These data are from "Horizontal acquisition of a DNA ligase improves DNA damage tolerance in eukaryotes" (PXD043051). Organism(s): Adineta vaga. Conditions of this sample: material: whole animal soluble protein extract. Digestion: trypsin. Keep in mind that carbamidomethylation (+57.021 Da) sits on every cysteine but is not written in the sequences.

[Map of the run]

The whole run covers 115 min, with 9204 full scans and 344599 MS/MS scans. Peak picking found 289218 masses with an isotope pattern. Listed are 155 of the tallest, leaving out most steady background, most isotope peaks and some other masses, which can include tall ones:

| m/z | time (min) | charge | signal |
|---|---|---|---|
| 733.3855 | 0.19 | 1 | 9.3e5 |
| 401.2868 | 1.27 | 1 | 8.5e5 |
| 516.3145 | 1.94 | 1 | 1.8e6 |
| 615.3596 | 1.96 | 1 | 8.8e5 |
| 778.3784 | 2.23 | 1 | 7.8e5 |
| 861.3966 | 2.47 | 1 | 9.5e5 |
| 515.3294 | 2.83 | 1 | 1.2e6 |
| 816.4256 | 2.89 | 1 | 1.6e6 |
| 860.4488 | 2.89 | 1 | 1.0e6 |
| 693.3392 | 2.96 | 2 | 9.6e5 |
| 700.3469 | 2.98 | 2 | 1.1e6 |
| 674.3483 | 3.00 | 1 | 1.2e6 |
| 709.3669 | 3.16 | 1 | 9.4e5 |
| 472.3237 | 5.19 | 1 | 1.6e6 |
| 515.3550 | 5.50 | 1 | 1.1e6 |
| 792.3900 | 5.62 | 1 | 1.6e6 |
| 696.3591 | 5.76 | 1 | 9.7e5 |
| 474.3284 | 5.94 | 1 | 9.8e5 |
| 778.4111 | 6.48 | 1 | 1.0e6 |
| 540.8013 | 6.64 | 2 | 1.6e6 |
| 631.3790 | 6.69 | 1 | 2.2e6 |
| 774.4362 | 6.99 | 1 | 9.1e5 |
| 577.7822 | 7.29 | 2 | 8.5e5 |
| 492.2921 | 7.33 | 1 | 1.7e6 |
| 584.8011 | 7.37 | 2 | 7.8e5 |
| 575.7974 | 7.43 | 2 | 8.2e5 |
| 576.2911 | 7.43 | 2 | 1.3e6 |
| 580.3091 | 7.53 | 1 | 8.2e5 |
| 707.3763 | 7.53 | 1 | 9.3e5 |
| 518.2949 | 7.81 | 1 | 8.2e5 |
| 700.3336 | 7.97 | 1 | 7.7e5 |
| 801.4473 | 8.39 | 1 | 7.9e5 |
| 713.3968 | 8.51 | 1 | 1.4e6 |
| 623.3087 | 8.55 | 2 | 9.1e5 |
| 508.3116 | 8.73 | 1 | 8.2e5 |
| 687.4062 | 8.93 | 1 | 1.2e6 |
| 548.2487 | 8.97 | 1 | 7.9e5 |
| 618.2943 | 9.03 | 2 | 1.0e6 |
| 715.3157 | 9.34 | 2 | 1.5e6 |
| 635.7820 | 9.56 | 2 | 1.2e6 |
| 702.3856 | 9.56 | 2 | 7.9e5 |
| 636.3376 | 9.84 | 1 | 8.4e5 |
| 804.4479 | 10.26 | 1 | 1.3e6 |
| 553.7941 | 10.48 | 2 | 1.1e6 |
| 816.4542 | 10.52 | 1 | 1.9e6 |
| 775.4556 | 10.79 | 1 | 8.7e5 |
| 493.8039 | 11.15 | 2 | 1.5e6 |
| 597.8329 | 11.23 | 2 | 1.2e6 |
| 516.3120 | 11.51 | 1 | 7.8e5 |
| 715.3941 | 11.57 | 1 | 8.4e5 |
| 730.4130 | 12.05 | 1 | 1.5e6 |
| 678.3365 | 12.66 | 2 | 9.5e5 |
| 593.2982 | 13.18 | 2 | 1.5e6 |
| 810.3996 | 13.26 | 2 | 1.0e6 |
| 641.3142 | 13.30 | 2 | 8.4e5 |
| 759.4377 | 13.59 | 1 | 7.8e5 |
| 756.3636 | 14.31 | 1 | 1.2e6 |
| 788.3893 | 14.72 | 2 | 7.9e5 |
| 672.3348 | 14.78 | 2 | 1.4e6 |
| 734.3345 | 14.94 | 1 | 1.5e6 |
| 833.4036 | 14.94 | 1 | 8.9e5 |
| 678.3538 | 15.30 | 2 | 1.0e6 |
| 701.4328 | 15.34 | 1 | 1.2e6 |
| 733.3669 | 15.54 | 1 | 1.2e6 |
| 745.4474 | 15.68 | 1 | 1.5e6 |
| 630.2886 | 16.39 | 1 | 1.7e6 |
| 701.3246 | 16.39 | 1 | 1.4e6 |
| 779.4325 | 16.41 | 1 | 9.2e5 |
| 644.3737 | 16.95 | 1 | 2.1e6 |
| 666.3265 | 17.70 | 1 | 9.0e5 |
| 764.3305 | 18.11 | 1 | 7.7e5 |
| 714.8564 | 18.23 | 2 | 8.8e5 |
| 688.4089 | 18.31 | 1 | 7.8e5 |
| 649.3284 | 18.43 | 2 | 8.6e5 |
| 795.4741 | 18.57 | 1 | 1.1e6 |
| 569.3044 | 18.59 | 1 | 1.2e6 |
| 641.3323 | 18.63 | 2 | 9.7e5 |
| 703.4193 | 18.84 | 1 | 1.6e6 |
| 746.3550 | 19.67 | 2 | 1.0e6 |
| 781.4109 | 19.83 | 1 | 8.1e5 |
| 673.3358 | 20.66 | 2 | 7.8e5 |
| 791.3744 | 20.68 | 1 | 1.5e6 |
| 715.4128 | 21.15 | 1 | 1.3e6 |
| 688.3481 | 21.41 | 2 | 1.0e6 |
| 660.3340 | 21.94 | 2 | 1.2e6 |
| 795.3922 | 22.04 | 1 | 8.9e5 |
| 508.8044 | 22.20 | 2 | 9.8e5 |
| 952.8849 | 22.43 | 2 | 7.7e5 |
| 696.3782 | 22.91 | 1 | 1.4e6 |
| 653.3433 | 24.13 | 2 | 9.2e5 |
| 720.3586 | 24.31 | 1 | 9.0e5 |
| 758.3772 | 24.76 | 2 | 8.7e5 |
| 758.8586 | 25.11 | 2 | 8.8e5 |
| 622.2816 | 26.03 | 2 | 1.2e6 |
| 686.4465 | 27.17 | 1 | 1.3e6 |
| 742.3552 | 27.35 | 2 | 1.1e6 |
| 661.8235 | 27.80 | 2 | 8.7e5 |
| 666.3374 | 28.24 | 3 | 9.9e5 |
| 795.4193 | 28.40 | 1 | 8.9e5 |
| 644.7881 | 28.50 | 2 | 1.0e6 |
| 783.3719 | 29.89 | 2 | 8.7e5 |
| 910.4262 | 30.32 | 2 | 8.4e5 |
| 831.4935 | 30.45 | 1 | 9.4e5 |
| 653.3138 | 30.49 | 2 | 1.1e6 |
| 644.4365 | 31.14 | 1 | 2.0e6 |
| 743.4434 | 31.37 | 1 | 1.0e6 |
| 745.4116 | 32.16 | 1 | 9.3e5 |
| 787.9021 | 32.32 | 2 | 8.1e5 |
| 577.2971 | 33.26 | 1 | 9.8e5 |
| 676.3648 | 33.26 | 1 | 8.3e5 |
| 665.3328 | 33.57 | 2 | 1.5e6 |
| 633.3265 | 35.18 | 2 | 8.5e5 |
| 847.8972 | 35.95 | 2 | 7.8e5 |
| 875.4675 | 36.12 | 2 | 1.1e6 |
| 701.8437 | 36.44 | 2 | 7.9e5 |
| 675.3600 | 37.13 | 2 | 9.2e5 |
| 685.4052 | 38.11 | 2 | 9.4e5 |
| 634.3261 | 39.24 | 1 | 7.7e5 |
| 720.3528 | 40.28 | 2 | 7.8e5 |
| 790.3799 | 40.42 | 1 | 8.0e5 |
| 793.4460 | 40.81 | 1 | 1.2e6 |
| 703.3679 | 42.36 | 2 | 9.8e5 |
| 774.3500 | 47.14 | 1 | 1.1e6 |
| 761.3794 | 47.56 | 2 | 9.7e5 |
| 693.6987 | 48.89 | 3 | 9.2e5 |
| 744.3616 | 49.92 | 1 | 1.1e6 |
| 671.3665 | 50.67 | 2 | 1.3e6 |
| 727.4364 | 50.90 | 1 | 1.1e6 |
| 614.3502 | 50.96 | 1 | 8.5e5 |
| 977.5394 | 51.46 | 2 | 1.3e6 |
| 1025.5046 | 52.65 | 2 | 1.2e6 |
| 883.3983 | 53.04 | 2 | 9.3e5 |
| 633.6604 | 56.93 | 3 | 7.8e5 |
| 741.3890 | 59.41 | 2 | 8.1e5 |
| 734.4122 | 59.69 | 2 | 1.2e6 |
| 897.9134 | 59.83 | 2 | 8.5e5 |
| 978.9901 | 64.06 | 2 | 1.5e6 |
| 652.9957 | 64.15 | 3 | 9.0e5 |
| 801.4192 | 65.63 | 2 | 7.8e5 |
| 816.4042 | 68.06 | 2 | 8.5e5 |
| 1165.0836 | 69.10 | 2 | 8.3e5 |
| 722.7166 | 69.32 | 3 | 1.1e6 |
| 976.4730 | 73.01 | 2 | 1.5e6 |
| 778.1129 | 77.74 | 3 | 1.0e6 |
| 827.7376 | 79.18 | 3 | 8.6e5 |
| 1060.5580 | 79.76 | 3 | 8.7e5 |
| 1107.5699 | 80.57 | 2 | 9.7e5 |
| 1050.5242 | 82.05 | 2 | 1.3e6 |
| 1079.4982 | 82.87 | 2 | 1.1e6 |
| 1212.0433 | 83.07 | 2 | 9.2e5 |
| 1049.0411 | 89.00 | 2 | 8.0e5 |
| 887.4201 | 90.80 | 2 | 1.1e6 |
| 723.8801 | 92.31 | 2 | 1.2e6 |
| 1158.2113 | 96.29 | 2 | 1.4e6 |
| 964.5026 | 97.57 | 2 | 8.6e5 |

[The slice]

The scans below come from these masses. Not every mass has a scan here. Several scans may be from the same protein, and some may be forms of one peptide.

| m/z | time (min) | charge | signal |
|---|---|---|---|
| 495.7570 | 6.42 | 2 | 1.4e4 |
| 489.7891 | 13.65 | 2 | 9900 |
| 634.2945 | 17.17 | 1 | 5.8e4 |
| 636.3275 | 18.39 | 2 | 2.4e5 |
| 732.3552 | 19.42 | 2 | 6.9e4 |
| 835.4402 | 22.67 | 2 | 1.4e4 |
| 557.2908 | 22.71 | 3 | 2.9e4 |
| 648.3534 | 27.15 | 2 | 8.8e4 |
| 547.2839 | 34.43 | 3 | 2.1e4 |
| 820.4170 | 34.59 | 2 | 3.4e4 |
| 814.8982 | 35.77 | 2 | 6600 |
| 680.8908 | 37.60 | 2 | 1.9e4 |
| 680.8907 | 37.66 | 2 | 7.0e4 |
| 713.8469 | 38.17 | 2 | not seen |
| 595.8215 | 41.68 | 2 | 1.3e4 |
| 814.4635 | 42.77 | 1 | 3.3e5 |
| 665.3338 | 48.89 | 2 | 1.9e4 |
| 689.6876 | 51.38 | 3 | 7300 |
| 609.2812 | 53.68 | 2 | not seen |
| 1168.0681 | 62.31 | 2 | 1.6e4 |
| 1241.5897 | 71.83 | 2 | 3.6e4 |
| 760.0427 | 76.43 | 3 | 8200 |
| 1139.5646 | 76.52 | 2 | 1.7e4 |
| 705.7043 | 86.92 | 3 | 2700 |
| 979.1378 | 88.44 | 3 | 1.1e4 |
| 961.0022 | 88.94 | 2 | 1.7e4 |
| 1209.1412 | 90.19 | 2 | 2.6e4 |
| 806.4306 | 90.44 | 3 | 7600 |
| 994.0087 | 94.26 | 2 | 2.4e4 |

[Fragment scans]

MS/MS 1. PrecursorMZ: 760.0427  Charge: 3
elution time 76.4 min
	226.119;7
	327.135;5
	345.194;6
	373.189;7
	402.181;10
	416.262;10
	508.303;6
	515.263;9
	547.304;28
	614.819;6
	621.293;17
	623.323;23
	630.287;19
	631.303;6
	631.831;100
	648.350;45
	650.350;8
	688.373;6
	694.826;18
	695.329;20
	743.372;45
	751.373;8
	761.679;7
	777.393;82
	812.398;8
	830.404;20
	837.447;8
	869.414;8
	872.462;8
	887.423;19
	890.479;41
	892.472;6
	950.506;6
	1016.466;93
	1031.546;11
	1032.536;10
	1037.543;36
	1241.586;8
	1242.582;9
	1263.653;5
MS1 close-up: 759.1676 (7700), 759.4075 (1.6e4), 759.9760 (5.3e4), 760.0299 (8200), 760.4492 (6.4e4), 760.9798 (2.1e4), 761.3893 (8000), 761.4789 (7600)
Candidate: no reliable match

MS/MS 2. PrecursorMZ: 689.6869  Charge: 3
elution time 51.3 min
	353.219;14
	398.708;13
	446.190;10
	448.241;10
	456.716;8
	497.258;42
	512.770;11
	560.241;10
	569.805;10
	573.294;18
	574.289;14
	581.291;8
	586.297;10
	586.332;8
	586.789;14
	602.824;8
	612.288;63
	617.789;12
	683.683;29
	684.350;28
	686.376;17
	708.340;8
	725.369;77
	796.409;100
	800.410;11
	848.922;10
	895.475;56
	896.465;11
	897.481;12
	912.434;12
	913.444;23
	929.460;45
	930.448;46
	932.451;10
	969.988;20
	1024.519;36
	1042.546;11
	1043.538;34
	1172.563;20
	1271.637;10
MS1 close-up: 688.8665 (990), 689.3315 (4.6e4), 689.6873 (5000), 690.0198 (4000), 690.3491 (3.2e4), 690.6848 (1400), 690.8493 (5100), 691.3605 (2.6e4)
Candidate: KLESDINELEVALDHANR via the M+1 peak, 0.90
Annotated peaks: y(7) (796.409), y(6) (725.369), y(5) (612.288), y(8) (895.475), b(8) (929.460), y(4) (497.258), y(9) (1024.519), p-NH3+++ (683.683), b(8)-NH3 isotope (913.444), b(5) (573.294), b(6) (686.376), b(3)-H2O (353.219), y(7)++ (398.708), b(8)-NH3 (912.434), y(9)++ (512.770), b(7) (800.410), b(9) (1042.546), b(10)++ (586.297), y(8)++ (448.241), b(8)-NH3++ (456.716), y(6)-NH3 (708.340)

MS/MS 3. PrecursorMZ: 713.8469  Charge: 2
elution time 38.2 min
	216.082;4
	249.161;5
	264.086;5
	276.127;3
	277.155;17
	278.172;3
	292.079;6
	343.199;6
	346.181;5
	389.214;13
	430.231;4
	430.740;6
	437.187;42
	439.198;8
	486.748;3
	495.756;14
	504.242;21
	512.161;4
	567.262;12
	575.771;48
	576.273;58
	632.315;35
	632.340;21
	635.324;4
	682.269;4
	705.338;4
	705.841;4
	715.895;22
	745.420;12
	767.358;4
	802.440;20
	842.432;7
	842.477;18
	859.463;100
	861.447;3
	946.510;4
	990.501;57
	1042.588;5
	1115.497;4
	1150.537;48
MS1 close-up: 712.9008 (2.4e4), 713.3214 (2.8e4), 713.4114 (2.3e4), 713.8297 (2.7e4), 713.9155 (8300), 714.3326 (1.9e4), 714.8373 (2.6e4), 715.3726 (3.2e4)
Candidate: YLCMGGLKDVDR, 0.99
Annotated peaks: y(8) (859.463), y(10)++ isotope (576.273), y(9) (990.501), y(10) (1150.537), y(10)++ (575.771), b(3) (437.187), y(11)++ (632.315), y(4) (504.242), y(5) (632.340), y(7) (802.440), b(2) (277.155), y(9)++ (495.756), y(3) (389.214), y(6) (745.420), y(10)-NH3++ (567.262), y(8)-NH3 (842.432), int. KDV (343.199), int. CM (292.079), a(2) (249.161), int. CM-CO (264.086), y(8)++ (430.231), p-NH3++ isotope (705.841), b(6) (682.269), p-NH3++ (705.338), y(9)-H2O++ (486.748)

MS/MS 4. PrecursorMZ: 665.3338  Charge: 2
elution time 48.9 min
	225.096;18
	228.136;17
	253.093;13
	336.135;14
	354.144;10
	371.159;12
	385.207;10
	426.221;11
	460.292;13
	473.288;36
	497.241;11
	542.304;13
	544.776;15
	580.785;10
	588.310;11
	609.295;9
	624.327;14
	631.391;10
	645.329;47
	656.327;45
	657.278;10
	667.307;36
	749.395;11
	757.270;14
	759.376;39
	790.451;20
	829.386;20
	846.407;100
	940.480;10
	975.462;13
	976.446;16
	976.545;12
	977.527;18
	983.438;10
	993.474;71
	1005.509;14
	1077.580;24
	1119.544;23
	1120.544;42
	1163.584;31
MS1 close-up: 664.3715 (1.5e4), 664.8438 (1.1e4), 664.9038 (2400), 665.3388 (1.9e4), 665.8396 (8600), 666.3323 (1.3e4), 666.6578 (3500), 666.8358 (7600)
Candidate: DHTWGCIILSK, 0.99
Annotated peaks: p-H2O++ (656.327), y(9) (1077.580), y(7) (790.451), a(2) (225.096), b(3)-H2O (336.135), b(6) (757.270), b(2) (253.093), y(8) (976.545), b(3) (354.144), b(8) (983.438)

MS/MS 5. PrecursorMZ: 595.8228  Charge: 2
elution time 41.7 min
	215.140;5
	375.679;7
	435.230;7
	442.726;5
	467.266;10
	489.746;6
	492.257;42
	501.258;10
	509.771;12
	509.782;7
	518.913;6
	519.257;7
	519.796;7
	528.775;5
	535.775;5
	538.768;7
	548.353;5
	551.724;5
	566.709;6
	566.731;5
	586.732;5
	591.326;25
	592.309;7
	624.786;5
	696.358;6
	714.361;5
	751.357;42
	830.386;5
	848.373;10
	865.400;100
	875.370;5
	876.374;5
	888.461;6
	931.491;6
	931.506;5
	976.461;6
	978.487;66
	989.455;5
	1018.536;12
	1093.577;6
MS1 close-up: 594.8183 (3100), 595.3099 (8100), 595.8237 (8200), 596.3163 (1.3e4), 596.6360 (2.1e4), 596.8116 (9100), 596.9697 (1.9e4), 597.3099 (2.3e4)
Candidate: VLINCVGPYR, 0.99
Annotated peaks: y(7) (865.400), y(8) (978.487), y(4) (492.257), y(6) (751.357), y(5) (591.326), y(7)-NH3 (848.373), y(8)++ (489.746)

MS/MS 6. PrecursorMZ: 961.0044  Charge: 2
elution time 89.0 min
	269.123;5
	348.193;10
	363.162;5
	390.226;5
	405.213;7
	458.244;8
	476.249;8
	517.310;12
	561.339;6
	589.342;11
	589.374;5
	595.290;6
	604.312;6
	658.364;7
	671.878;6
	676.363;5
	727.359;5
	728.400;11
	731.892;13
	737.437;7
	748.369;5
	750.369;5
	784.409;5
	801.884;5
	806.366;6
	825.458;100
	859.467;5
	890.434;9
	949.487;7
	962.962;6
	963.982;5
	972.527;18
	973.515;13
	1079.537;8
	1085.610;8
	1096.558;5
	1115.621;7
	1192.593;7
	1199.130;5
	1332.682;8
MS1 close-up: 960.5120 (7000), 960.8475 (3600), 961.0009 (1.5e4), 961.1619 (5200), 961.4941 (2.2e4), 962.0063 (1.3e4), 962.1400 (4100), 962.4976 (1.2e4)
Candidate: GFISLASCLFPPNTIGAR, 0.90
Annotated peaks: y(8) (825.458), y(9) (972.527), y(5) (517.310), y(7) (728.400), b(6) (589.342), int. FIS (348.193), y(12) (1332.682), y(10) (1085.610), b(7)-H2O (658.364), b(9) (949.487), b(4) (405.213), a(6) (561.339), b(10) (1096.558), b(7) (676.363)

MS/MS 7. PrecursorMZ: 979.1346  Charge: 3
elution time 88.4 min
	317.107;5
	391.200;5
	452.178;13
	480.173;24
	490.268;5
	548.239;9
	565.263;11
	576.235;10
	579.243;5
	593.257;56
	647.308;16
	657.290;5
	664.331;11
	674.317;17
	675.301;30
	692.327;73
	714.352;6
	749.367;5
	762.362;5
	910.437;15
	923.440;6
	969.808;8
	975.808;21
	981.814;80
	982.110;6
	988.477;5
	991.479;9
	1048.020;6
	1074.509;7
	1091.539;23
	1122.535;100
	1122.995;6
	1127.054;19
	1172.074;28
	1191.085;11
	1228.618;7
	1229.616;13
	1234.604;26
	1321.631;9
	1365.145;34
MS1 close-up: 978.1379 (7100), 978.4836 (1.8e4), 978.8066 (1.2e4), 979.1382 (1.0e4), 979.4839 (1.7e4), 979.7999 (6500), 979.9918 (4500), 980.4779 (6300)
Candidate: SDNYLVPGM(ox)VLSDEPGFYSNNKFGIR, 0.60; or other, 0.40
Annotated peaks: y(20)++ (1122.535), b(6) (692.327), b(5) (593.257), b(6)-NH3 (675.301), y(21)++ (1172.074), b(4) (480.173), b(6)-H2O (674.317), a(4) (452.178), a(6) (664.331), a(5) (565.263), b(5)-NH3 (576.235), y(22)++ (1228.618), int. NYLV (490.268), b(3) (317.107), int. NYL (391.200)

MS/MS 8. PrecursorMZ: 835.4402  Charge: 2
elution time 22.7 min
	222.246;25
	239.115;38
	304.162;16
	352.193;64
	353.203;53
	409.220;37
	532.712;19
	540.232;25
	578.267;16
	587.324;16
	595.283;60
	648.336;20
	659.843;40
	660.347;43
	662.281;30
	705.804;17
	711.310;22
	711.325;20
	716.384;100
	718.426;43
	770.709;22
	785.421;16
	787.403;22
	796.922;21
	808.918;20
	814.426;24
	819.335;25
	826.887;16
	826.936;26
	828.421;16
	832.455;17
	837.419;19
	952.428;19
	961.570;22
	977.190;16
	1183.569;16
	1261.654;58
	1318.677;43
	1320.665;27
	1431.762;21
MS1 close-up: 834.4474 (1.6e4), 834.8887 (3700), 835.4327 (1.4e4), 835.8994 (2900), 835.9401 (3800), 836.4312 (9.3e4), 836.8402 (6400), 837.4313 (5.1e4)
Candidate: THLGPVINKDQYER, 0.99
Annotated peaks: y(12)++ (716.384), y(4) (595.283), y(10) (1261.654), y(11)++ isotope (660.347), y(11) (1318.677), b(7) (718.426), y(11)++ (659.843), b(2) (239.115), b(4) (409.220), y(12) (1431.762), y(2) (304.162)

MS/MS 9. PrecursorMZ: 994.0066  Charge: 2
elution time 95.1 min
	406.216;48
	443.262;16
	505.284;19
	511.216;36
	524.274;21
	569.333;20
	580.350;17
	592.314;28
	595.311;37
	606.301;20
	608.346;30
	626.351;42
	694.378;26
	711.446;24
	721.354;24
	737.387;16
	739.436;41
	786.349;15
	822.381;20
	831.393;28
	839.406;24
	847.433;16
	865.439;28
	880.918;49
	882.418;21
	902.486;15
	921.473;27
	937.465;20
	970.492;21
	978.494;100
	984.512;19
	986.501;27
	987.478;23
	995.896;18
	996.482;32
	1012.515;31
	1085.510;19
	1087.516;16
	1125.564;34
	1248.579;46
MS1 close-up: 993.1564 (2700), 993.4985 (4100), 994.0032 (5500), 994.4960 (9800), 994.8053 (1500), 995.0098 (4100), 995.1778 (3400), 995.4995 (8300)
Candidate: ILVQDGIYDEFVAEFTK, 0.99
Annotated peaks: y(15)++ (880.918), y(10) (1248.579), b(6) (626.351), b(7) (739.436), y(5) (595.311), b(6)-H2O (608.346), y(14)++ (831.393), y(6) (694.378), a(7) (711.446), y(4) (524.274), y(8) (970.492), b(5) (569.333), y(14)-H2O++ (822.381), y(16)++ (937.465), y(9) (1085.510)

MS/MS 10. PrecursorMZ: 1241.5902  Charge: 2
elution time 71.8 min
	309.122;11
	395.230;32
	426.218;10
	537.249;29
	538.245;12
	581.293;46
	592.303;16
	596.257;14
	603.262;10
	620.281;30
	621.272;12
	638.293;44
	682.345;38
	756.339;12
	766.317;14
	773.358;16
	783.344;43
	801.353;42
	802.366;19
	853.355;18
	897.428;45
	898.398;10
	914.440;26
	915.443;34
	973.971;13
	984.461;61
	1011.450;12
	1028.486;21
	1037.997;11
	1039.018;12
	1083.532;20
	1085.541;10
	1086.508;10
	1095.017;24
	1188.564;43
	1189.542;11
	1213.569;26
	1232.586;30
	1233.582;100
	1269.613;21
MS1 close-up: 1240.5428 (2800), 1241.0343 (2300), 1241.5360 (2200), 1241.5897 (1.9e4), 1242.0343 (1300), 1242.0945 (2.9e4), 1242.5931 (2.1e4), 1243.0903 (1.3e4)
Candidate: FFNQTYINGQWVSSQTGETFK, 0.99
Annotated peaks: y(9) (984.461), y(5) (581.293), y(8) (897.428), b(5) (638.293), b(6)-H2O (783.344), b(6) (801.353), y(6) (682.345), y(3) (395.230), p-H2O++ (1232.586), b(5)-H2O (620.281), b(4) (537.249), b(7) (914.440), b(10) (1213.569), b(8) (1028.486), y(11) (1269.613), y(10) (1083.532), a(6) (773.358), b(5)-NH3 (621.272), b(8)-NH3 (1011.450)

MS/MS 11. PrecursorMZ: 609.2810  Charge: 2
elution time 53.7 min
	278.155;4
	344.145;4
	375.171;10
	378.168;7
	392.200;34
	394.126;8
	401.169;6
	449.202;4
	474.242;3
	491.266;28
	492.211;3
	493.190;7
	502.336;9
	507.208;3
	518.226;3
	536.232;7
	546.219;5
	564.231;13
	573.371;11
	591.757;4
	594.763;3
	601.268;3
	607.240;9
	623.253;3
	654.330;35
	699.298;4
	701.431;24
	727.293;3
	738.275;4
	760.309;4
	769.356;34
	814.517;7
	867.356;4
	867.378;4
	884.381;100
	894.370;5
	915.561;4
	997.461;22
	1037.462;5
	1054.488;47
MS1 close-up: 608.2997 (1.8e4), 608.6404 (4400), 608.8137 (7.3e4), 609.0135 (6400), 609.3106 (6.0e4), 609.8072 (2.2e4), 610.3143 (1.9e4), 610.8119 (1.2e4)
Candidate: YGIDDYVNMK, 0.99
Annotated peaks: y(7) (884.381), y(9) (1054.488), y(5) (654.330), y(6) (769.356), y(3) (392.200), y(4) (491.266), y(8) (997.461), b(5) (564.231), y(3)-NH3 (375.171), int. DDY (394.126), int. DYV (378.168), a(5) (536.232), int. DDYV (493.190), int. GIDD (401.169), b(5)-H2O (546.219), y(9)-NH3 (1037.462), int. IDD (344.145), b(4) (449.202), y(2) (278.155), y(7)-NH3 (867.356), a(6) (699.298), int. DYVN (492.211), b(6) (727.293), y(4)-NH3 (474.242), int. IDDY (507.208)

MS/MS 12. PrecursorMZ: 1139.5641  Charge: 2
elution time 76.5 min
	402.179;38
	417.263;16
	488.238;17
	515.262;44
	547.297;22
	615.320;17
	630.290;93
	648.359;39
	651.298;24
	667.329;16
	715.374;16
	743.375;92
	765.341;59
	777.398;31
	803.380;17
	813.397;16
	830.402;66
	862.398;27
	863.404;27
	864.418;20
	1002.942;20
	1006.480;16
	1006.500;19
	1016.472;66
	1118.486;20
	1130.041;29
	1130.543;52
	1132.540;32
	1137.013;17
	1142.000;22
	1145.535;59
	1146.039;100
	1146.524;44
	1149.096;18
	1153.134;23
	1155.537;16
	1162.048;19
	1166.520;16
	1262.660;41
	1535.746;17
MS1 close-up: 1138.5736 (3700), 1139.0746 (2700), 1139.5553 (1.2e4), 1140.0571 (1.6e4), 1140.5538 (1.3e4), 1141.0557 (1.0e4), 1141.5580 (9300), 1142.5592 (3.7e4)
Candidate: no reliable match

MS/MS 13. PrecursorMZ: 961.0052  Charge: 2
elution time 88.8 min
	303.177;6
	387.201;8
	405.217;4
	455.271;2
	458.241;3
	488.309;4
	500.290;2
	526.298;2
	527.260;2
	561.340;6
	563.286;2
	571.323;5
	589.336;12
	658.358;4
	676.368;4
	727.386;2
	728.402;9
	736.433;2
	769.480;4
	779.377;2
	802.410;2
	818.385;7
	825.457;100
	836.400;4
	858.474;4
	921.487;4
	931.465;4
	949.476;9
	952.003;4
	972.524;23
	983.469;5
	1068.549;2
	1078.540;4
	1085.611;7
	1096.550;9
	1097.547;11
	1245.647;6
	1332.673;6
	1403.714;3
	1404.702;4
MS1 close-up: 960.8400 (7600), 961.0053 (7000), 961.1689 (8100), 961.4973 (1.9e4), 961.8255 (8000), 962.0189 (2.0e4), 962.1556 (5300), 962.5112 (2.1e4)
The same precursor as scan 6 and at about the same time. Shared peaks include that scan's b(7), b(9), b(10), y(7), y(8), y(9), y(10) and y(12).
Candidate: GFISLASCLFPPNTIGAR, 0.99
Annotated peaks: y(8) (825.457), y(9) (972.524), b(6) (589.336), b(10) isotope (1097.547), y(7) (728.402), b(9) (949.476), b(10) (1096.550), b(4)-H2O (387.201), b(8)-H2O (818.385), y(10) (1085.611), y(11) (1245.647), a(6) (561.340), y(3) (303.177), y(12) (1332.673), b(6)-H2O (571.323), b(10)-H2O (1078.540), b(13) (1404.702), a(9) (921.487), b(7)-H2O (658.358), p-H2O++ (952.003), b(9)-H2O (931.465), b(8) (836.400), b(4) (405.217), b(7) (676.368), y(13) (1403.714), b(5)-H2O (500.290), a(10) (1068.549), y(15)++ (802.410)

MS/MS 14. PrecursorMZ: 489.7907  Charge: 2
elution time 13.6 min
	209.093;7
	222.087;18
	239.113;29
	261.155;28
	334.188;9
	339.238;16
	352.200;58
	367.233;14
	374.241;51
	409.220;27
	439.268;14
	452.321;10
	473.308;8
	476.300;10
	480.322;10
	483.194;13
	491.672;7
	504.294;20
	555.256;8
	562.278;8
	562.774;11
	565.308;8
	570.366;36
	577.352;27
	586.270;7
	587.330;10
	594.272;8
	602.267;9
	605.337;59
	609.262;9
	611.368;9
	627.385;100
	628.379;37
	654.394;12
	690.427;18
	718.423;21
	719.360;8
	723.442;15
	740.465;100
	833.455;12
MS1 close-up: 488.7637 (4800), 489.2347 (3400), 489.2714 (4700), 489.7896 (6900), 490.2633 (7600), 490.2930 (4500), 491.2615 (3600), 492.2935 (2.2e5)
Relative to scan 8, this peptide measures about 691.30 Da lighter. Recurring here: scan 8's b(2), b(4) and b(7). Moved by the same mass: that scan's y(10) to 570.366 (y(5) here), y(11) to 627.385 (y(6) here), y(12) to 740.465 (y(7) here).
Candidate: THLGPVINK, 0.99
Annotated peaks: y(6) (627.385), y(7) (740.465), b(6) (605.337), b(3) (352.200), y(3) (374.241), y(5) (570.366), b(2) (239.113), y(2) (261.155), b(4) (409.220), b(7) (718.423), a(7) (690.427), y(7)-NH3 (723.442), y(8)++ (439.268), int. LGPV (367.233), b(6)-H2O (587.330), b(3)-H2O (334.188), y(4) (473.308)

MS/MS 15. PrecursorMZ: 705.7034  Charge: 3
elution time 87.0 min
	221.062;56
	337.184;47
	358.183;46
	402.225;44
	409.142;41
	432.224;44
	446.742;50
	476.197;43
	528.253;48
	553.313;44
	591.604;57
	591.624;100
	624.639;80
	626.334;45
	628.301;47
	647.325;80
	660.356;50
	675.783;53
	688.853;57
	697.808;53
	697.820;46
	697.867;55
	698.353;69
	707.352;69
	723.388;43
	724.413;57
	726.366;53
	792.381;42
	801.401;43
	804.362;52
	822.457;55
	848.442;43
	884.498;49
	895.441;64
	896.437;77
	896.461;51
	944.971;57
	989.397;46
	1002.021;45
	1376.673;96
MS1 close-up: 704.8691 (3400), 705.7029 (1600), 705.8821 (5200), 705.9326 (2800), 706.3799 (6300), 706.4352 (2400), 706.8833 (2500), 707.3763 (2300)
Relative to scan 9, the neutral mass is about 128.09 Da heavier. Shifted by that mass, divided by the ion's charge: scan 9's y(6) to 822.457 (y(7) here), y(10) to 1376.673 (y(11) here), y(14)++ to 895.441 (y(15)++ here), y(15)++ to 944.971 (y(16)++ here).
Candidate: ILVQDGIYDEFVAEFTKK, 0.60; or other, 0.40
Annotated peaks: y(11) (1376.673), y(15)++ (895.441), y(11)++ (688.853), y(16)++ (944.971), y(7) (822.457), b(8)-H2O (884.498)

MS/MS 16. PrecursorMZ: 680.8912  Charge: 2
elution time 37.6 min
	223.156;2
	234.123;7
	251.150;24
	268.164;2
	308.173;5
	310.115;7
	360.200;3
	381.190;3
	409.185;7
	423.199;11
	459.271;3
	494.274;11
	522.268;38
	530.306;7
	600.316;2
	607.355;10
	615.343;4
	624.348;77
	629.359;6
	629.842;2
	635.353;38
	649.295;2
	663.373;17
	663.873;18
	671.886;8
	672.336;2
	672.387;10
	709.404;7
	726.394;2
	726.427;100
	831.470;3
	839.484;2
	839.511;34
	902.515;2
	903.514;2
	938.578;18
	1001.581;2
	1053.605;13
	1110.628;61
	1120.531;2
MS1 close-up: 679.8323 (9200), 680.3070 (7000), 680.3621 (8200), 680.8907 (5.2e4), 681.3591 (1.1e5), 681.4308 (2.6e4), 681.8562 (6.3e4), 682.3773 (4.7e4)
Candidate: IHGDVLPVGIANR, 0.99
Annotated peaks: y(7) (726.427), y(12)++ (624.348), y(11) (1110.628), b(6) (635.353), b(5) (522.268), y(8) (839.511), b(2) (251.150), y(9) (938.578), y(10) (1053.605), b(4) (423.199), a(5) (494.274), a(6) (607.355), p-H2O++ isotope (672.387), p-H2O++ (671.886), y(5) (530.306), int. HGDV (409.185), int. HGD (310.115), y(7)-NH3 (709.404), b(3) (308.173), y(12)-H2O++ (615.343), y(3) (360.200), b(8) (831.470), b(10) (1001.581), a(2) (223.156)

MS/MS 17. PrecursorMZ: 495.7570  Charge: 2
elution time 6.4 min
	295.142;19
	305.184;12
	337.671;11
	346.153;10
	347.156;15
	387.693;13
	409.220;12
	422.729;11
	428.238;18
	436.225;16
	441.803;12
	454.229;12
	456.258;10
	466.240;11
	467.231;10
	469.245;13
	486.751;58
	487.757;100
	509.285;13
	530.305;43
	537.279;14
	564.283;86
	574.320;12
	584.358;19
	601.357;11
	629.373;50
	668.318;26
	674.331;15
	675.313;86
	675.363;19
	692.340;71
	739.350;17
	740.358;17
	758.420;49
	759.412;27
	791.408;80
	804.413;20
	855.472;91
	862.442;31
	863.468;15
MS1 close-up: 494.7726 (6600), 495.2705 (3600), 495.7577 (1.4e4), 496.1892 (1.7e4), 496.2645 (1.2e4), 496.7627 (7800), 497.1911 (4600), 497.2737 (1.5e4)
Candidate: QAVQGAMASK, 0.99
Annotated peaks: y(6) (564.283), y(7)-NH3 (675.313), y(8) (791.408), y(7) (692.340), p-H2O++ (486.751), y(9) (862.442), b(7)-H2O (668.318), b(8)-H2O (739.350), y(4) (436.225), y(7)-H2O (674.331), b(6)-H2O (537.279), y(8)-NH3++ (387.693), y(3) (305.184), b(4)-H2O (409.220), y(7)-H2O++ (337.671), b(5)-H2O (466.240), y(9)-H2O++ (422.729), b(5)-NH3 (467.231)

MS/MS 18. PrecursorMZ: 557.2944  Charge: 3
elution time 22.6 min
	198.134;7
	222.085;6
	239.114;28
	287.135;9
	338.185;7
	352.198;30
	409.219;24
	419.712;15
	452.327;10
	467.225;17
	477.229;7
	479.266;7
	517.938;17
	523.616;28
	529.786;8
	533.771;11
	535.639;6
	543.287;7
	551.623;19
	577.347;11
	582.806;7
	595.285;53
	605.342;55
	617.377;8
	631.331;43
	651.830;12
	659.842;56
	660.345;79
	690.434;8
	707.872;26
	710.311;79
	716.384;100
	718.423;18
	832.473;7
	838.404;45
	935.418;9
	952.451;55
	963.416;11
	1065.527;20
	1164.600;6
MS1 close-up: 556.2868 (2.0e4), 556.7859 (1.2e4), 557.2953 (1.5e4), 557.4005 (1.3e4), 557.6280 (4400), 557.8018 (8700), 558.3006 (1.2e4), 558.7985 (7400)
The same neutral mass as scan 8, in a different charge state and at about the same time. The peaks in common include that scan's b(2), b(4), b(7), y(4), y(11)++ and y(12)++.
Candidate: THLGPVINKDQYER, 0.99
Annotated peaks: y(12)++ (716.384), y(5) (710.311), y(11)++ isotope (660.345), y(11)++ (659.842), b(6) (605.342), y(7) (952.451), y(4) (595.285), y(6) (838.404), y(10)++ (631.331), b(3) (352.198), b(2) (239.114), y(13)+++ (523.616), y(12)-NH3++ (707.872), b(4) (409.219), y(8) (1065.527), p-NH3+++ (551.623), b(7) (718.423), y(3) (467.225), y(6)++ (419.712), a(6) (577.347), y(7)-NH3 (935.418), y(2)-NH3 (287.135), a(7) (690.434), b(10)-NH3++ (529.786), y(9)++ (582.806), b(8) (832.473), y(9) (1164.600)

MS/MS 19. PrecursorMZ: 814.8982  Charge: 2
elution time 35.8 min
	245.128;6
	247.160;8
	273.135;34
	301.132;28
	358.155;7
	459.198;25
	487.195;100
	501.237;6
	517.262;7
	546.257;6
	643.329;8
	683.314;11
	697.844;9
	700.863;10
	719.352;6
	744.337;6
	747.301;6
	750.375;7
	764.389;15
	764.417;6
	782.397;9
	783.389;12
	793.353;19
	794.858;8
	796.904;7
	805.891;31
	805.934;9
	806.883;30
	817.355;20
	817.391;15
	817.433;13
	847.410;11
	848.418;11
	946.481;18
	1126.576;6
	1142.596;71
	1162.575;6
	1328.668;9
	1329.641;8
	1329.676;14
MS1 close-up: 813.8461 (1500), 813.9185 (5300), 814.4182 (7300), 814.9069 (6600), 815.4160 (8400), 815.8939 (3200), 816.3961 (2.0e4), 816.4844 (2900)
Candidate: HYGEPVVQACLEAR, 0.90
Annotated peaks: b(4) (487.195), y(10) (1142.596), a(2) (273.135), p-H2O++ (805.891), b(2) (301.132), a(4) (459.198), y(8) (946.481), y(12) isotope (1329.676), y(7) isotope (848.418), y(7) (847.410), b(6) (683.314), b(7) (782.397), y(12) (1328.668), b(3) (358.155), y(6) (719.352)

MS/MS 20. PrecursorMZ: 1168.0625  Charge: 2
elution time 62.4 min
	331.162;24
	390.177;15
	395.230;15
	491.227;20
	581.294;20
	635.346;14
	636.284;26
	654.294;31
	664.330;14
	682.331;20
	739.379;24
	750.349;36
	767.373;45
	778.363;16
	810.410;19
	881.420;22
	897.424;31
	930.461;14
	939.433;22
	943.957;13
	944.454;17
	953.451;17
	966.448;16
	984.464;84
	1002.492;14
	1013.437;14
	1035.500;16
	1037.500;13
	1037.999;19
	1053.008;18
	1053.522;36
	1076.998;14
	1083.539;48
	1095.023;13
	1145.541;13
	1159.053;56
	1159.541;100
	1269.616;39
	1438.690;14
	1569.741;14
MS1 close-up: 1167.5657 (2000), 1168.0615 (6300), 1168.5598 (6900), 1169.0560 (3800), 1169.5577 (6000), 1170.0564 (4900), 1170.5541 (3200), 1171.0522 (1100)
Against scan 10, the neutral mass is about 147.06 Da lighter. The peaks in common include that scan's y(3), y(5), y(6), y(8), y(9), y(10) and y(11). Shifted by that mass: that scan's b(5) to 491.227 (b(4) here), b(6) to 654.294 (b(5) here), b(7) to 767.373 (b(6) here), b(8) to 881.420 (b(7) here).
Candidate: FNQTYINGQWVSSQTGETFK, 0.99
Annotated peaks: p-NH3++ (1159.541), y(9) (984.464), p-H2O++ (1159.053), y(10) (1083.539), b(6) (767.373), y(11) (1269.616), b(6)-NH3 (750.349), b(5) (654.294), y(8) (897.424), b(5)-H2O (636.284), a(6) (739.379), b(7) (881.420), y(5) (581.294), y(6) (682.331), b(4) (491.227), y(18)++ isotope (1037.999), y(7) (810.410), y(9)-H2O (966.448), y(3) (395.230), b(3) (390.177), b(12) (1438.690), y(6)-H2O (664.330), y(18)++ (1037.500)

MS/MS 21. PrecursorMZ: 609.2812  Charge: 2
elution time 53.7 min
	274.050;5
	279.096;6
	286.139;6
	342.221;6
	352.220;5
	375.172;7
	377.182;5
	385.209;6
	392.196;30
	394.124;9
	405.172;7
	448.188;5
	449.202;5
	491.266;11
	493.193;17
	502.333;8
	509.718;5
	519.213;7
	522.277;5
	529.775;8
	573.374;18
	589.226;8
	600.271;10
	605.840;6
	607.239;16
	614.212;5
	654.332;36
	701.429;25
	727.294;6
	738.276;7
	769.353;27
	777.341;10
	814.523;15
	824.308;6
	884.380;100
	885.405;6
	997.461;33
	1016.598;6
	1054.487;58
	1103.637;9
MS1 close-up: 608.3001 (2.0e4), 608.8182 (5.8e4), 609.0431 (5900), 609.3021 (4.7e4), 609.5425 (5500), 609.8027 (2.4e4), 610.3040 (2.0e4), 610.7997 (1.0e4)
Same precursor as scan 11 and at about the same time. The peaks in common include that scan's b(6), y(3), y(4), y(5), y(6), y(7), y(8) and y(9).
Candidate: YGIDDYVNMK, 0.99
Annotated peaks: y(7) (884.380), y(9) (1054.487), y(5) (654.332), y(8) (997.461), y(3) (392.196), y(6) (769.353), int. DDYV (493.193), y(4) (491.266), p-H2O++ (600.271), int. DDY (394.124), y(3)-NH3 (375.172), int. DY (279.096), int. GID (286.139), b(6) (727.294), int. YVN (377.182), b(4) (449.202)

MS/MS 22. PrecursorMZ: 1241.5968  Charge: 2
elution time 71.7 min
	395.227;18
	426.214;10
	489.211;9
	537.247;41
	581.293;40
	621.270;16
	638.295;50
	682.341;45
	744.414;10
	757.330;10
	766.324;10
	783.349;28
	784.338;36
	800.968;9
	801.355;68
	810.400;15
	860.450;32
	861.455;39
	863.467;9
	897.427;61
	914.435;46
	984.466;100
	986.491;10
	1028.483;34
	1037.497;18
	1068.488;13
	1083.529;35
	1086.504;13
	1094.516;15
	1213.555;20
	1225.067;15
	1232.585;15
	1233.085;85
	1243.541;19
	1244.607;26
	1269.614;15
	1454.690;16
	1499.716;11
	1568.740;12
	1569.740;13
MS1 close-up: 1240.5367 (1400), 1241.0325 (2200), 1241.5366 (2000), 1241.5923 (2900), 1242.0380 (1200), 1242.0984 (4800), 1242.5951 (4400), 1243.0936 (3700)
Same precursor as scan 10 and at about the same time. The peaks in common include scan 10's b(10), y(3), y(5), y(6), y(8), y(9), y(10) and y(11).
Candidate: FFNQTYINGQWVSSQTGETFK, 0.99
Annotated peaks: y(9) (984.466), p-NH3++ (1233.085), b(6) (801.355), y(8) (897.427), b(5) (638.295), b(7) (914.435), y(6) (682.341), b(4) (537.247), y(5) (581.293), b(6)-NH3 (784.338), y(10) (1083.529), b(8) (1028.483), b(6)-H2O (783.349), b(10) (1213.555), y(3) (395.227), y(18)++ (1037.497), y(13) (1454.690), b(5)-NH3 (621.270), y(7) (810.400), p-H2O++ (1232.585), y(11) (1269.614), y(19)++ (1094.516), y(14) isotope (1569.740), b(9)-NH3 (1068.488), y(14) (1568.740)

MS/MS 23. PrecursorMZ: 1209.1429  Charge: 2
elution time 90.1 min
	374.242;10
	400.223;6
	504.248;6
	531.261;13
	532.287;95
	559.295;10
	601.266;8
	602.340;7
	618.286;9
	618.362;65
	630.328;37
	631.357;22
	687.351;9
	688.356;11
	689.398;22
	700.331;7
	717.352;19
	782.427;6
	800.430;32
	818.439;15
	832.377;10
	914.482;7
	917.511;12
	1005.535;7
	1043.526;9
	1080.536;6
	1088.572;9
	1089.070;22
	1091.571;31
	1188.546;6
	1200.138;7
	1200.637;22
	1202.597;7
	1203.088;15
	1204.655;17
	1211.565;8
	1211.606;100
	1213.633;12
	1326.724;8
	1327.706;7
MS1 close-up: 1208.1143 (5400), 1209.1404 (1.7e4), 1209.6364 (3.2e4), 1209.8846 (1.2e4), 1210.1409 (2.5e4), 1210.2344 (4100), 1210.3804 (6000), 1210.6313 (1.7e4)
Candidate: LQTGMVGINEGLISSVEAPFGGIK, 0.99
Annotated peaks: y(6) (618.362), b(6) (630.328), b(8) (800.430), y(11) (1091.571), y(22)++ isotope (1089.070), p-NH3++ (1200.637), y(7) (689.398), y(12) (1204.655), y(8) (818.439), b(5) (531.261), y(9) (917.511), b(12) (1213.633), y(4) (374.242), y(22)++ (1088.572), b(10) (1043.526), b(7) (687.351), b(13) (1326.724), p-H2O++ (1200.138), b(9) (914.482), b(8)-H2O (782.427), b(4) (400.223)

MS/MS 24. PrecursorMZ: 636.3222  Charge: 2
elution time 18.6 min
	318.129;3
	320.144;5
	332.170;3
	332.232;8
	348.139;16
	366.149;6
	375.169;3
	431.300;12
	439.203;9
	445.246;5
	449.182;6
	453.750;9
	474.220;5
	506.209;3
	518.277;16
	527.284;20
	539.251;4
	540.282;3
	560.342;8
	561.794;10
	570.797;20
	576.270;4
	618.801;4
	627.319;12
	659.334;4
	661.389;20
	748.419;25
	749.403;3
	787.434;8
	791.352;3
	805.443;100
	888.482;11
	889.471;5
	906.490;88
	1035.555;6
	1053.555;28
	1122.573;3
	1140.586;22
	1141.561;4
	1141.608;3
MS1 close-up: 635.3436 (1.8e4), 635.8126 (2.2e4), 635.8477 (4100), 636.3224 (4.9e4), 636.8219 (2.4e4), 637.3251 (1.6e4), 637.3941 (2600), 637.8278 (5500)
Candidate: MSFTGSTEVGKK, 0.99
Annotated peaks: y(8) (805.443), y(9) (906.490), y(10) (1053.555), y(7) (748.419), y(11) (1140.586), y(10)++ (527.284), y(6) (661.389), y(11)++ (570.797), b(3)-H2O (348.139), y(10)-H2O++ (518.277), y(4) (431.300), p-H2O++ (627.319), y(9)-H2O (888.482), y(11)-H2O++ (561.794), y(9)++ (453.750), y(8)-H2O (787.434), y(5) (560.342), y(3) (332.232), b(3) (366.149), y(10)-H2O (1035.555), b(4)-H2O (449.182), y(9)-NH3 (889.471), b(5)-H2O (506.209), int. STE (318.129), y(11)-H2O (1122.573)

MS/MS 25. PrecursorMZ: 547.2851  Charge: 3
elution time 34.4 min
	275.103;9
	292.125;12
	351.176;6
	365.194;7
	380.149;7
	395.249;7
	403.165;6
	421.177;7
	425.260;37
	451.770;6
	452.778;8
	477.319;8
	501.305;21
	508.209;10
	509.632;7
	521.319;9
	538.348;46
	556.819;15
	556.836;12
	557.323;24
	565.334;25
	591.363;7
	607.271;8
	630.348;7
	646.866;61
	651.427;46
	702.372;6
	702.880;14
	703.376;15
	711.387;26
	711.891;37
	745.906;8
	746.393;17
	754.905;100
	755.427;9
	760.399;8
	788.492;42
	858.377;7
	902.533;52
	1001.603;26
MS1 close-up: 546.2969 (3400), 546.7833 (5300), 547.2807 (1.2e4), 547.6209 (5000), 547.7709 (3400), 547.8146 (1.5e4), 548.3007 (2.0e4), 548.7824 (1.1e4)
Candidate: MSEYQVNHLIVHR(me), 0.85; or other, 0.15
Annotated peaks: y(12)++ (754.905), y(10)++ (646.866), y(7) (902.533), y(4) (538.348), y(5) (651.427), y(6) (788.492), y(3) (425.260), y(11)++ isotope (711.891), y(8) (1001.603), y(11)++ (711.387), y(9)++ (565.334), y(8)++ (501.305), y(12)-NH3++ (746.393), y(9)-NH3++ (556.819), y(11)-NH3++ isotope (703.376), y(11)-NH3++ (702.880), y(4)-NH3 (521.319), int. SEY (380.149), int. NHL (365.194), y(7)++ (451.770), int. VNH (351.176)

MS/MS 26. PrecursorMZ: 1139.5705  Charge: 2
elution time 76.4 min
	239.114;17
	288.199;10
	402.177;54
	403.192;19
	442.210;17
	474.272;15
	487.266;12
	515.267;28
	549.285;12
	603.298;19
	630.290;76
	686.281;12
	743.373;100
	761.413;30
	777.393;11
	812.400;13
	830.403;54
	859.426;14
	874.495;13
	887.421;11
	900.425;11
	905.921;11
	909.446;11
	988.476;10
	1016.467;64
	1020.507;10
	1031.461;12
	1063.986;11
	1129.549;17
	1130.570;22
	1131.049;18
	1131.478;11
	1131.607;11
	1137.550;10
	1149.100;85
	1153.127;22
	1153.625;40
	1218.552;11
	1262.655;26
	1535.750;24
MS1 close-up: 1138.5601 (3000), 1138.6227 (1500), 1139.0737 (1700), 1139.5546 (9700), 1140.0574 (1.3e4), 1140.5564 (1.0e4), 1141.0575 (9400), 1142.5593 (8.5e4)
Candidate: no peptide assigned

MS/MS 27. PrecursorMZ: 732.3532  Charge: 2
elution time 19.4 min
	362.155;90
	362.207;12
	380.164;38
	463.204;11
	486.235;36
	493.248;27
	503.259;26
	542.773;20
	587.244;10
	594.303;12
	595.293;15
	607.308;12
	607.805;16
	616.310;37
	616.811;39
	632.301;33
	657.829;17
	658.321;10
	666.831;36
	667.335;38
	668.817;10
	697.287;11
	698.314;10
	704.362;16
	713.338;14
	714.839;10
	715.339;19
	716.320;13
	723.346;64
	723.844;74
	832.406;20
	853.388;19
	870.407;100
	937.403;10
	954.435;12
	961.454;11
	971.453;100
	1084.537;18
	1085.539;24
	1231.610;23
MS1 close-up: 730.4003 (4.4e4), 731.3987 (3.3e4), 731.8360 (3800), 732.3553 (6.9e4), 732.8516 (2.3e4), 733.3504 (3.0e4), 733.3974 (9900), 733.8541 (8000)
Candidate: MTFLTHTENNQK, 0.99
Annotated peaks: y(8) (971.453), y(7) (870.407), b(3)-H2O (362.155), p-NH3++ (723.844), p-H2O++ (723.346), y(10)++ isotope (616.811), y(11)++ isotope (667.335), b(3) (380.164), y(10)++ (616.310), y(8)++ (486.235), y(11)++ (666.831), y(5) (632.301), b(4) (493.248), y(4) (503.259), y(9) isotope (1085.539), y(10) (1231.610), y(9)++ (542.773), b(7) (832.406), y(7)-NH3 (853.388), y(6)-H2O (715.339), y(9) (1084.537), y(11)-H2O++ (657.829), y(10)-H2O++ isotope (607.805), b(6)-H2O (713.338), y(6)-NH3 (716.320), y(8)-NH3 (954.435), int. TFL (362.207), b(5) (594.303), y(10)-H2O++ (607.308), b(8) (961.454), y(11)-NH3++ (658.321)

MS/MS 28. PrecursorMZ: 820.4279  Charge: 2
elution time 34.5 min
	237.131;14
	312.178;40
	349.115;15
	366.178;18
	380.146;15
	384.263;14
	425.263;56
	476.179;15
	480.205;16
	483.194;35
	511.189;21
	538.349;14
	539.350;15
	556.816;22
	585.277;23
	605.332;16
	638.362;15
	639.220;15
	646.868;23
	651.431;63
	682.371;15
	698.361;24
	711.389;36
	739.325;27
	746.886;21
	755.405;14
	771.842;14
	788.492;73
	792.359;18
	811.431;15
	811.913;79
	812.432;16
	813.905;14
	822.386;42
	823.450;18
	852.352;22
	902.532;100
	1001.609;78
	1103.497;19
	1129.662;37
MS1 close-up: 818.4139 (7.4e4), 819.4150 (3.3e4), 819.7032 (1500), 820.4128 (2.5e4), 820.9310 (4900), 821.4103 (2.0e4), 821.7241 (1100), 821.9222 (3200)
Same neutral mass as scan 25, in a different charge state and at about the same time. The peaks in common include that scan's y(3), y(4), y(5), y(6), y(7), y(8), y(10)++ and y(11)++.
Candidate: MSEYQVNHLIVHR(me), 0.75; or other, 0.25
Annotated peaks: y(7) (902.532), p-NH3++ (811.913), y(8) (1001.609), y(6) (788.492), y(5) (651.431), y(3) (425.263), y(9) (1129.662), y(11)++ (711.389), a(4) (483.194), y(10)++ (646.868), y(9)-NH3++ (556.816), b(7) (852.352), b(4) (511.189), int. SEY (380.146), y(10)-NH3++ (638.362), y(4) (538.349)

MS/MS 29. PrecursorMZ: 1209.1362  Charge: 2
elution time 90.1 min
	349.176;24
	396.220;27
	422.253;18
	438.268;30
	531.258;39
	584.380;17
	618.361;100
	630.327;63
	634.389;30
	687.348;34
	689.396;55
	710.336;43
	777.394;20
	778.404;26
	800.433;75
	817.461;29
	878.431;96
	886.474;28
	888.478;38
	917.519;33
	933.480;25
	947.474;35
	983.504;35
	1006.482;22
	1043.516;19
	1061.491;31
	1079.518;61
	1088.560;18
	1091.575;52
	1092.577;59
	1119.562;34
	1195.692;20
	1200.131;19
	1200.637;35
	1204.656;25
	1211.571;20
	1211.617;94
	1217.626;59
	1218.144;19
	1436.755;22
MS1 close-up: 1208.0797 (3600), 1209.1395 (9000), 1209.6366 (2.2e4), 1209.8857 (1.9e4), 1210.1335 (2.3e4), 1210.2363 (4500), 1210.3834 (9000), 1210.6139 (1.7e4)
Same precursor as scan 23 and at about the same time. Recurring here: that scan's b(8), b(10), y(6), y(7), y(9), y(11), y(12) and y(22)++.
Candidate: LQTGMVGINEGLISSVEAPFGGIK, 0.90
Annotated peaks: y(6) (618.361), b(8) (800.433), b(6) (630.327), y(11) isotope (1092.577), y(7) (689.396), y(11) (1091.575), b(5) (531.258), p-NH3++ (1200.637), b(7) (687.348), y(9) (917.519), y(12) (1204.656), p-H2O++ (1200.131), b(10) (1043.516), y(22)++ (1088.560)

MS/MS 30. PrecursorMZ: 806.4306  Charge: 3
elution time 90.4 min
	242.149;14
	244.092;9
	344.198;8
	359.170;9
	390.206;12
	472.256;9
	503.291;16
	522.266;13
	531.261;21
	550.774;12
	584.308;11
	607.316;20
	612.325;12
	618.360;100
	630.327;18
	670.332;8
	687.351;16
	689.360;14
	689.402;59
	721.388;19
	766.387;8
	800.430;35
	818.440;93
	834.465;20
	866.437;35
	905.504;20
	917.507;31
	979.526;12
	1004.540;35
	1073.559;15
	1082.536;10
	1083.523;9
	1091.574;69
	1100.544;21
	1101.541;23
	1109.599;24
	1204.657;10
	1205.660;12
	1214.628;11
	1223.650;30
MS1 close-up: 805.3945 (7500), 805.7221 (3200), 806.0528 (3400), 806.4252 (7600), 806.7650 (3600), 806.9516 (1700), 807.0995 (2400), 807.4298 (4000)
The same neutral mass as scan 23, in a different charge state and at about the same time. Shared peaks include that scan's b(7), b(8), y(6), y(7), y(8), y(9), y(11) and y(12).
Candidate: LQTGMVGINEGLISSVEAPFGGIK, 0.99
Annotated peaks: y(6) (618.360), y(8) (818.440), y(11) (1091.574), y(7) (689.402), y(10) (1004.540), b(8) (800.430), y(9) (917.507), b(11) isotope (1101.541), b(11) (1100.544), b(5) (531.261), b(6) (630.327), b(7) (687.351), y(11)-H2O (1073.559), b(2) (242.149), y(12) isotope (1205.660), b(11)-H2O (1082.536), y(12) (1204.657), int. NE (244.092), int. PFGG (359.170), int. PFGGI (472.256), b(11)-NH3 (1083.523)

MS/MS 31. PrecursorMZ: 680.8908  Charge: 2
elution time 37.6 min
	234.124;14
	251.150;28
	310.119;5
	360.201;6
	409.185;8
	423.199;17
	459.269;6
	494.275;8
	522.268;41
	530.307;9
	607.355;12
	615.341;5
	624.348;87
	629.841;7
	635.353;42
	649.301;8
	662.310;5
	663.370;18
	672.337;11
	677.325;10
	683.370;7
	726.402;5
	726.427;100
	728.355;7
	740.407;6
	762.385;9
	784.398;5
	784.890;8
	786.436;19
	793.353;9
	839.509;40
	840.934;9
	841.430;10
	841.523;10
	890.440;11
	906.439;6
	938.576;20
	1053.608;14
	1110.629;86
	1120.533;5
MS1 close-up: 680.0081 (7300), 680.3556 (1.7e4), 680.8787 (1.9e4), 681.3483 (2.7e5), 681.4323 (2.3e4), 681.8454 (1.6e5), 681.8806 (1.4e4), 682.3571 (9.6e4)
Same precursor as scan 16 and at about the same time. Shared peaks include scan 16's y(3), y(5), y(7), y(8), y(9), y(10), y(11) and y(12)++.
Candidate: IHGDVLPVGIANR, 0.99
Annotated peaks: y(7) (726.427), y(12)++ (624.348), y(11) (1110.629), b(6) (635.353), b(5) (522.268), y(8) (839.509), b(2) (251.150), y(9) (938.576), b(4) (423.199), y(10) (1053.608), a(6) (607.355), y(5) (530.307), int. HGDV (409.185), a(5) (494.275), y(3) (360.201), y(12)-H2O++ (615.341)

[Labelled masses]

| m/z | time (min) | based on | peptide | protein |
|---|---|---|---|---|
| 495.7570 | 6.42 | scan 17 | QAVQGAMASK | Succinate-semialdehyde dehydrogenase, mitochondrial (A0A814NDU3) |
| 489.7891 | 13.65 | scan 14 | THLGPVINK | Succinate-semialdehyde dehydrogenase, mitochondrial (A0A814NDU3) |
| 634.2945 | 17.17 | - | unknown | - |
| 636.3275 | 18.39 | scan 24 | MSFTGSTEVGKK | Succinate-semialdehyde dehydrogenase, mitochondrial (A0A814NDU3) |
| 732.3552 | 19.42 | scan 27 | MTFLTHTENNQK | 3CxxC-type domain-containing protein (A0A815DPM6) |
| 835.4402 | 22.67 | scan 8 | THLGPVINKDQYER | Succinate-semialdehyde dehydrogenase, mitochondrial (A0A814NDU3) |
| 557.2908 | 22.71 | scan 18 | THLGPVINKDQYER | Succinate-semialdehyde dehydrogenase, mitochondrial (A0A814NDU3) |
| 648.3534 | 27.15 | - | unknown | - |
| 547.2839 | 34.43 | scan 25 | MSEYQVNHLIVHR(me) | Uncharacterized protein (A0A814QRA5) |
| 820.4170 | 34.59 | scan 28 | MSEYQVNHLIVHR(me) (uncertain) | Uncharacterized protein (A0A814QRA5), if the peptide is right |
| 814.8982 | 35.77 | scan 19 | HYGEPVVQACLEAR | 3CxxC-type domain-containing protein (A0A815DPM6) |
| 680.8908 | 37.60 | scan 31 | IHGDVLPVGIANR | Succinate-semialdehyde dehydrogenase, mitochondrial (A0A814NDU3) |
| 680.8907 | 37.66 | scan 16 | IHGDVLPVGIANR | Succinate-semialdehyde dehydrogenase, mitochondrial (A0A814NDU3) |
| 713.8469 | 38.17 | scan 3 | YLCMGGLKDVDR | Succinate-semialdehyde dehydrogenase, mitochondrial (A0A814NDU3) |
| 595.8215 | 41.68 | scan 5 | VLINCVGPYR | 3CxxC-type domain-containing protein (A0A815DPM6) |
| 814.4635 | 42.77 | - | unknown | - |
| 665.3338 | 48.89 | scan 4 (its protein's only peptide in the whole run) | DHTWGCIILSK | PGAP2-interacting protein (A0A814BGA7) (rests on one peptide) |
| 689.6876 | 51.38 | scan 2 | KLESDINELEVALDHANR via the M+1 peak | Myosin heavy chain (A0A814KYG7) |
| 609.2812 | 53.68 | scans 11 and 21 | YGIDDYVNMK | Succinate-semialdehyde dehydrogenase, mitochondrial (A0A814NDU3) |
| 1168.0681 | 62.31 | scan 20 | FNQTYINGQWVSSQTGETFK | Succinate-semialdehyde dehydrogenase, mitochondrial (A0A814NDU3) |
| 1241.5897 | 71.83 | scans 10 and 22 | FFNQTYINGQWVSSQTGETFK | Succinate-semialdehyde dehydrogenase, mitochondrial (A0A814NDU3) |
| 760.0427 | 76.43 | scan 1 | unknown | - |
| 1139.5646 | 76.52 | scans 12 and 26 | unknown | - |
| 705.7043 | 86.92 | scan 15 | ILVQDGIYDEFVAEFTKK (uncertain) | Succinate-semialdehyde dehydrogenase, mitochondrial (A0A814NDU3), if the peptide is right |
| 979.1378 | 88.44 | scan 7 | SDNYLVPGM(ox)VLSDEPGFYSNNKFGIR (uncertain) | Uncharacterized protein (A0A814QRA5), if the peptide is right |
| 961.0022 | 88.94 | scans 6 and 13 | GFISLASCLFPPNTIGAR | Uncharacterized protein (A0A814QRA5) |
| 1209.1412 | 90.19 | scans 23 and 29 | LQTGMVGINEGLISSVEAPFGGIK | Succinate-semialdehyde dehydrogenase, mitochondrial (A0A814NDU3) |
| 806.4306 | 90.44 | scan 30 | LQTGMVGINEGLISSVEAPFGGIK | Succinate-semialdehyde dehydrogenase, mitochondrial (A0A814NDU3) |
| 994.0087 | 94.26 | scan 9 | ILVQDGIYDEFVAEFTK | Succinate-semialdehyde dehydrogenase, mitochondrial (A0A814NDU3) |

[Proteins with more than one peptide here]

- Scans 3, 8, 9, 10, 11, 14, 16, 17, 18, 20, 21, 22, 23, 24, 29, 30 and 31: 11 peptides of Succinate-semialdehyde dehydrogenase, mitochondrial (EDS130_LOCUS19427, A0A814NDU3, Adineta ricciae). These scans cover residues 320-340, 438-450, 542-553, 585-594, 608-624, 639-652, 748-771 and 782-803 of its 806 residues. Scan 15 may belong here too.
- Scans 5, 19 and 27: 3 peptides of 3CxxC-type domain-containing protein (EDS130_LOCUS30519, A0A815DPM6, Adineta ricciae). These scans cover residues 87-110 and 336-347 of its 743 residues.
- Scans 6, 13 and 25: 2 peptides of Uncharacterized protein (IZO911_LOCUS24295, A0A814QRA5, Adineta steineri). These scans cover residues 190-202 and 443-460 of its 613 residues. Scans 7 and 28 may belong here too.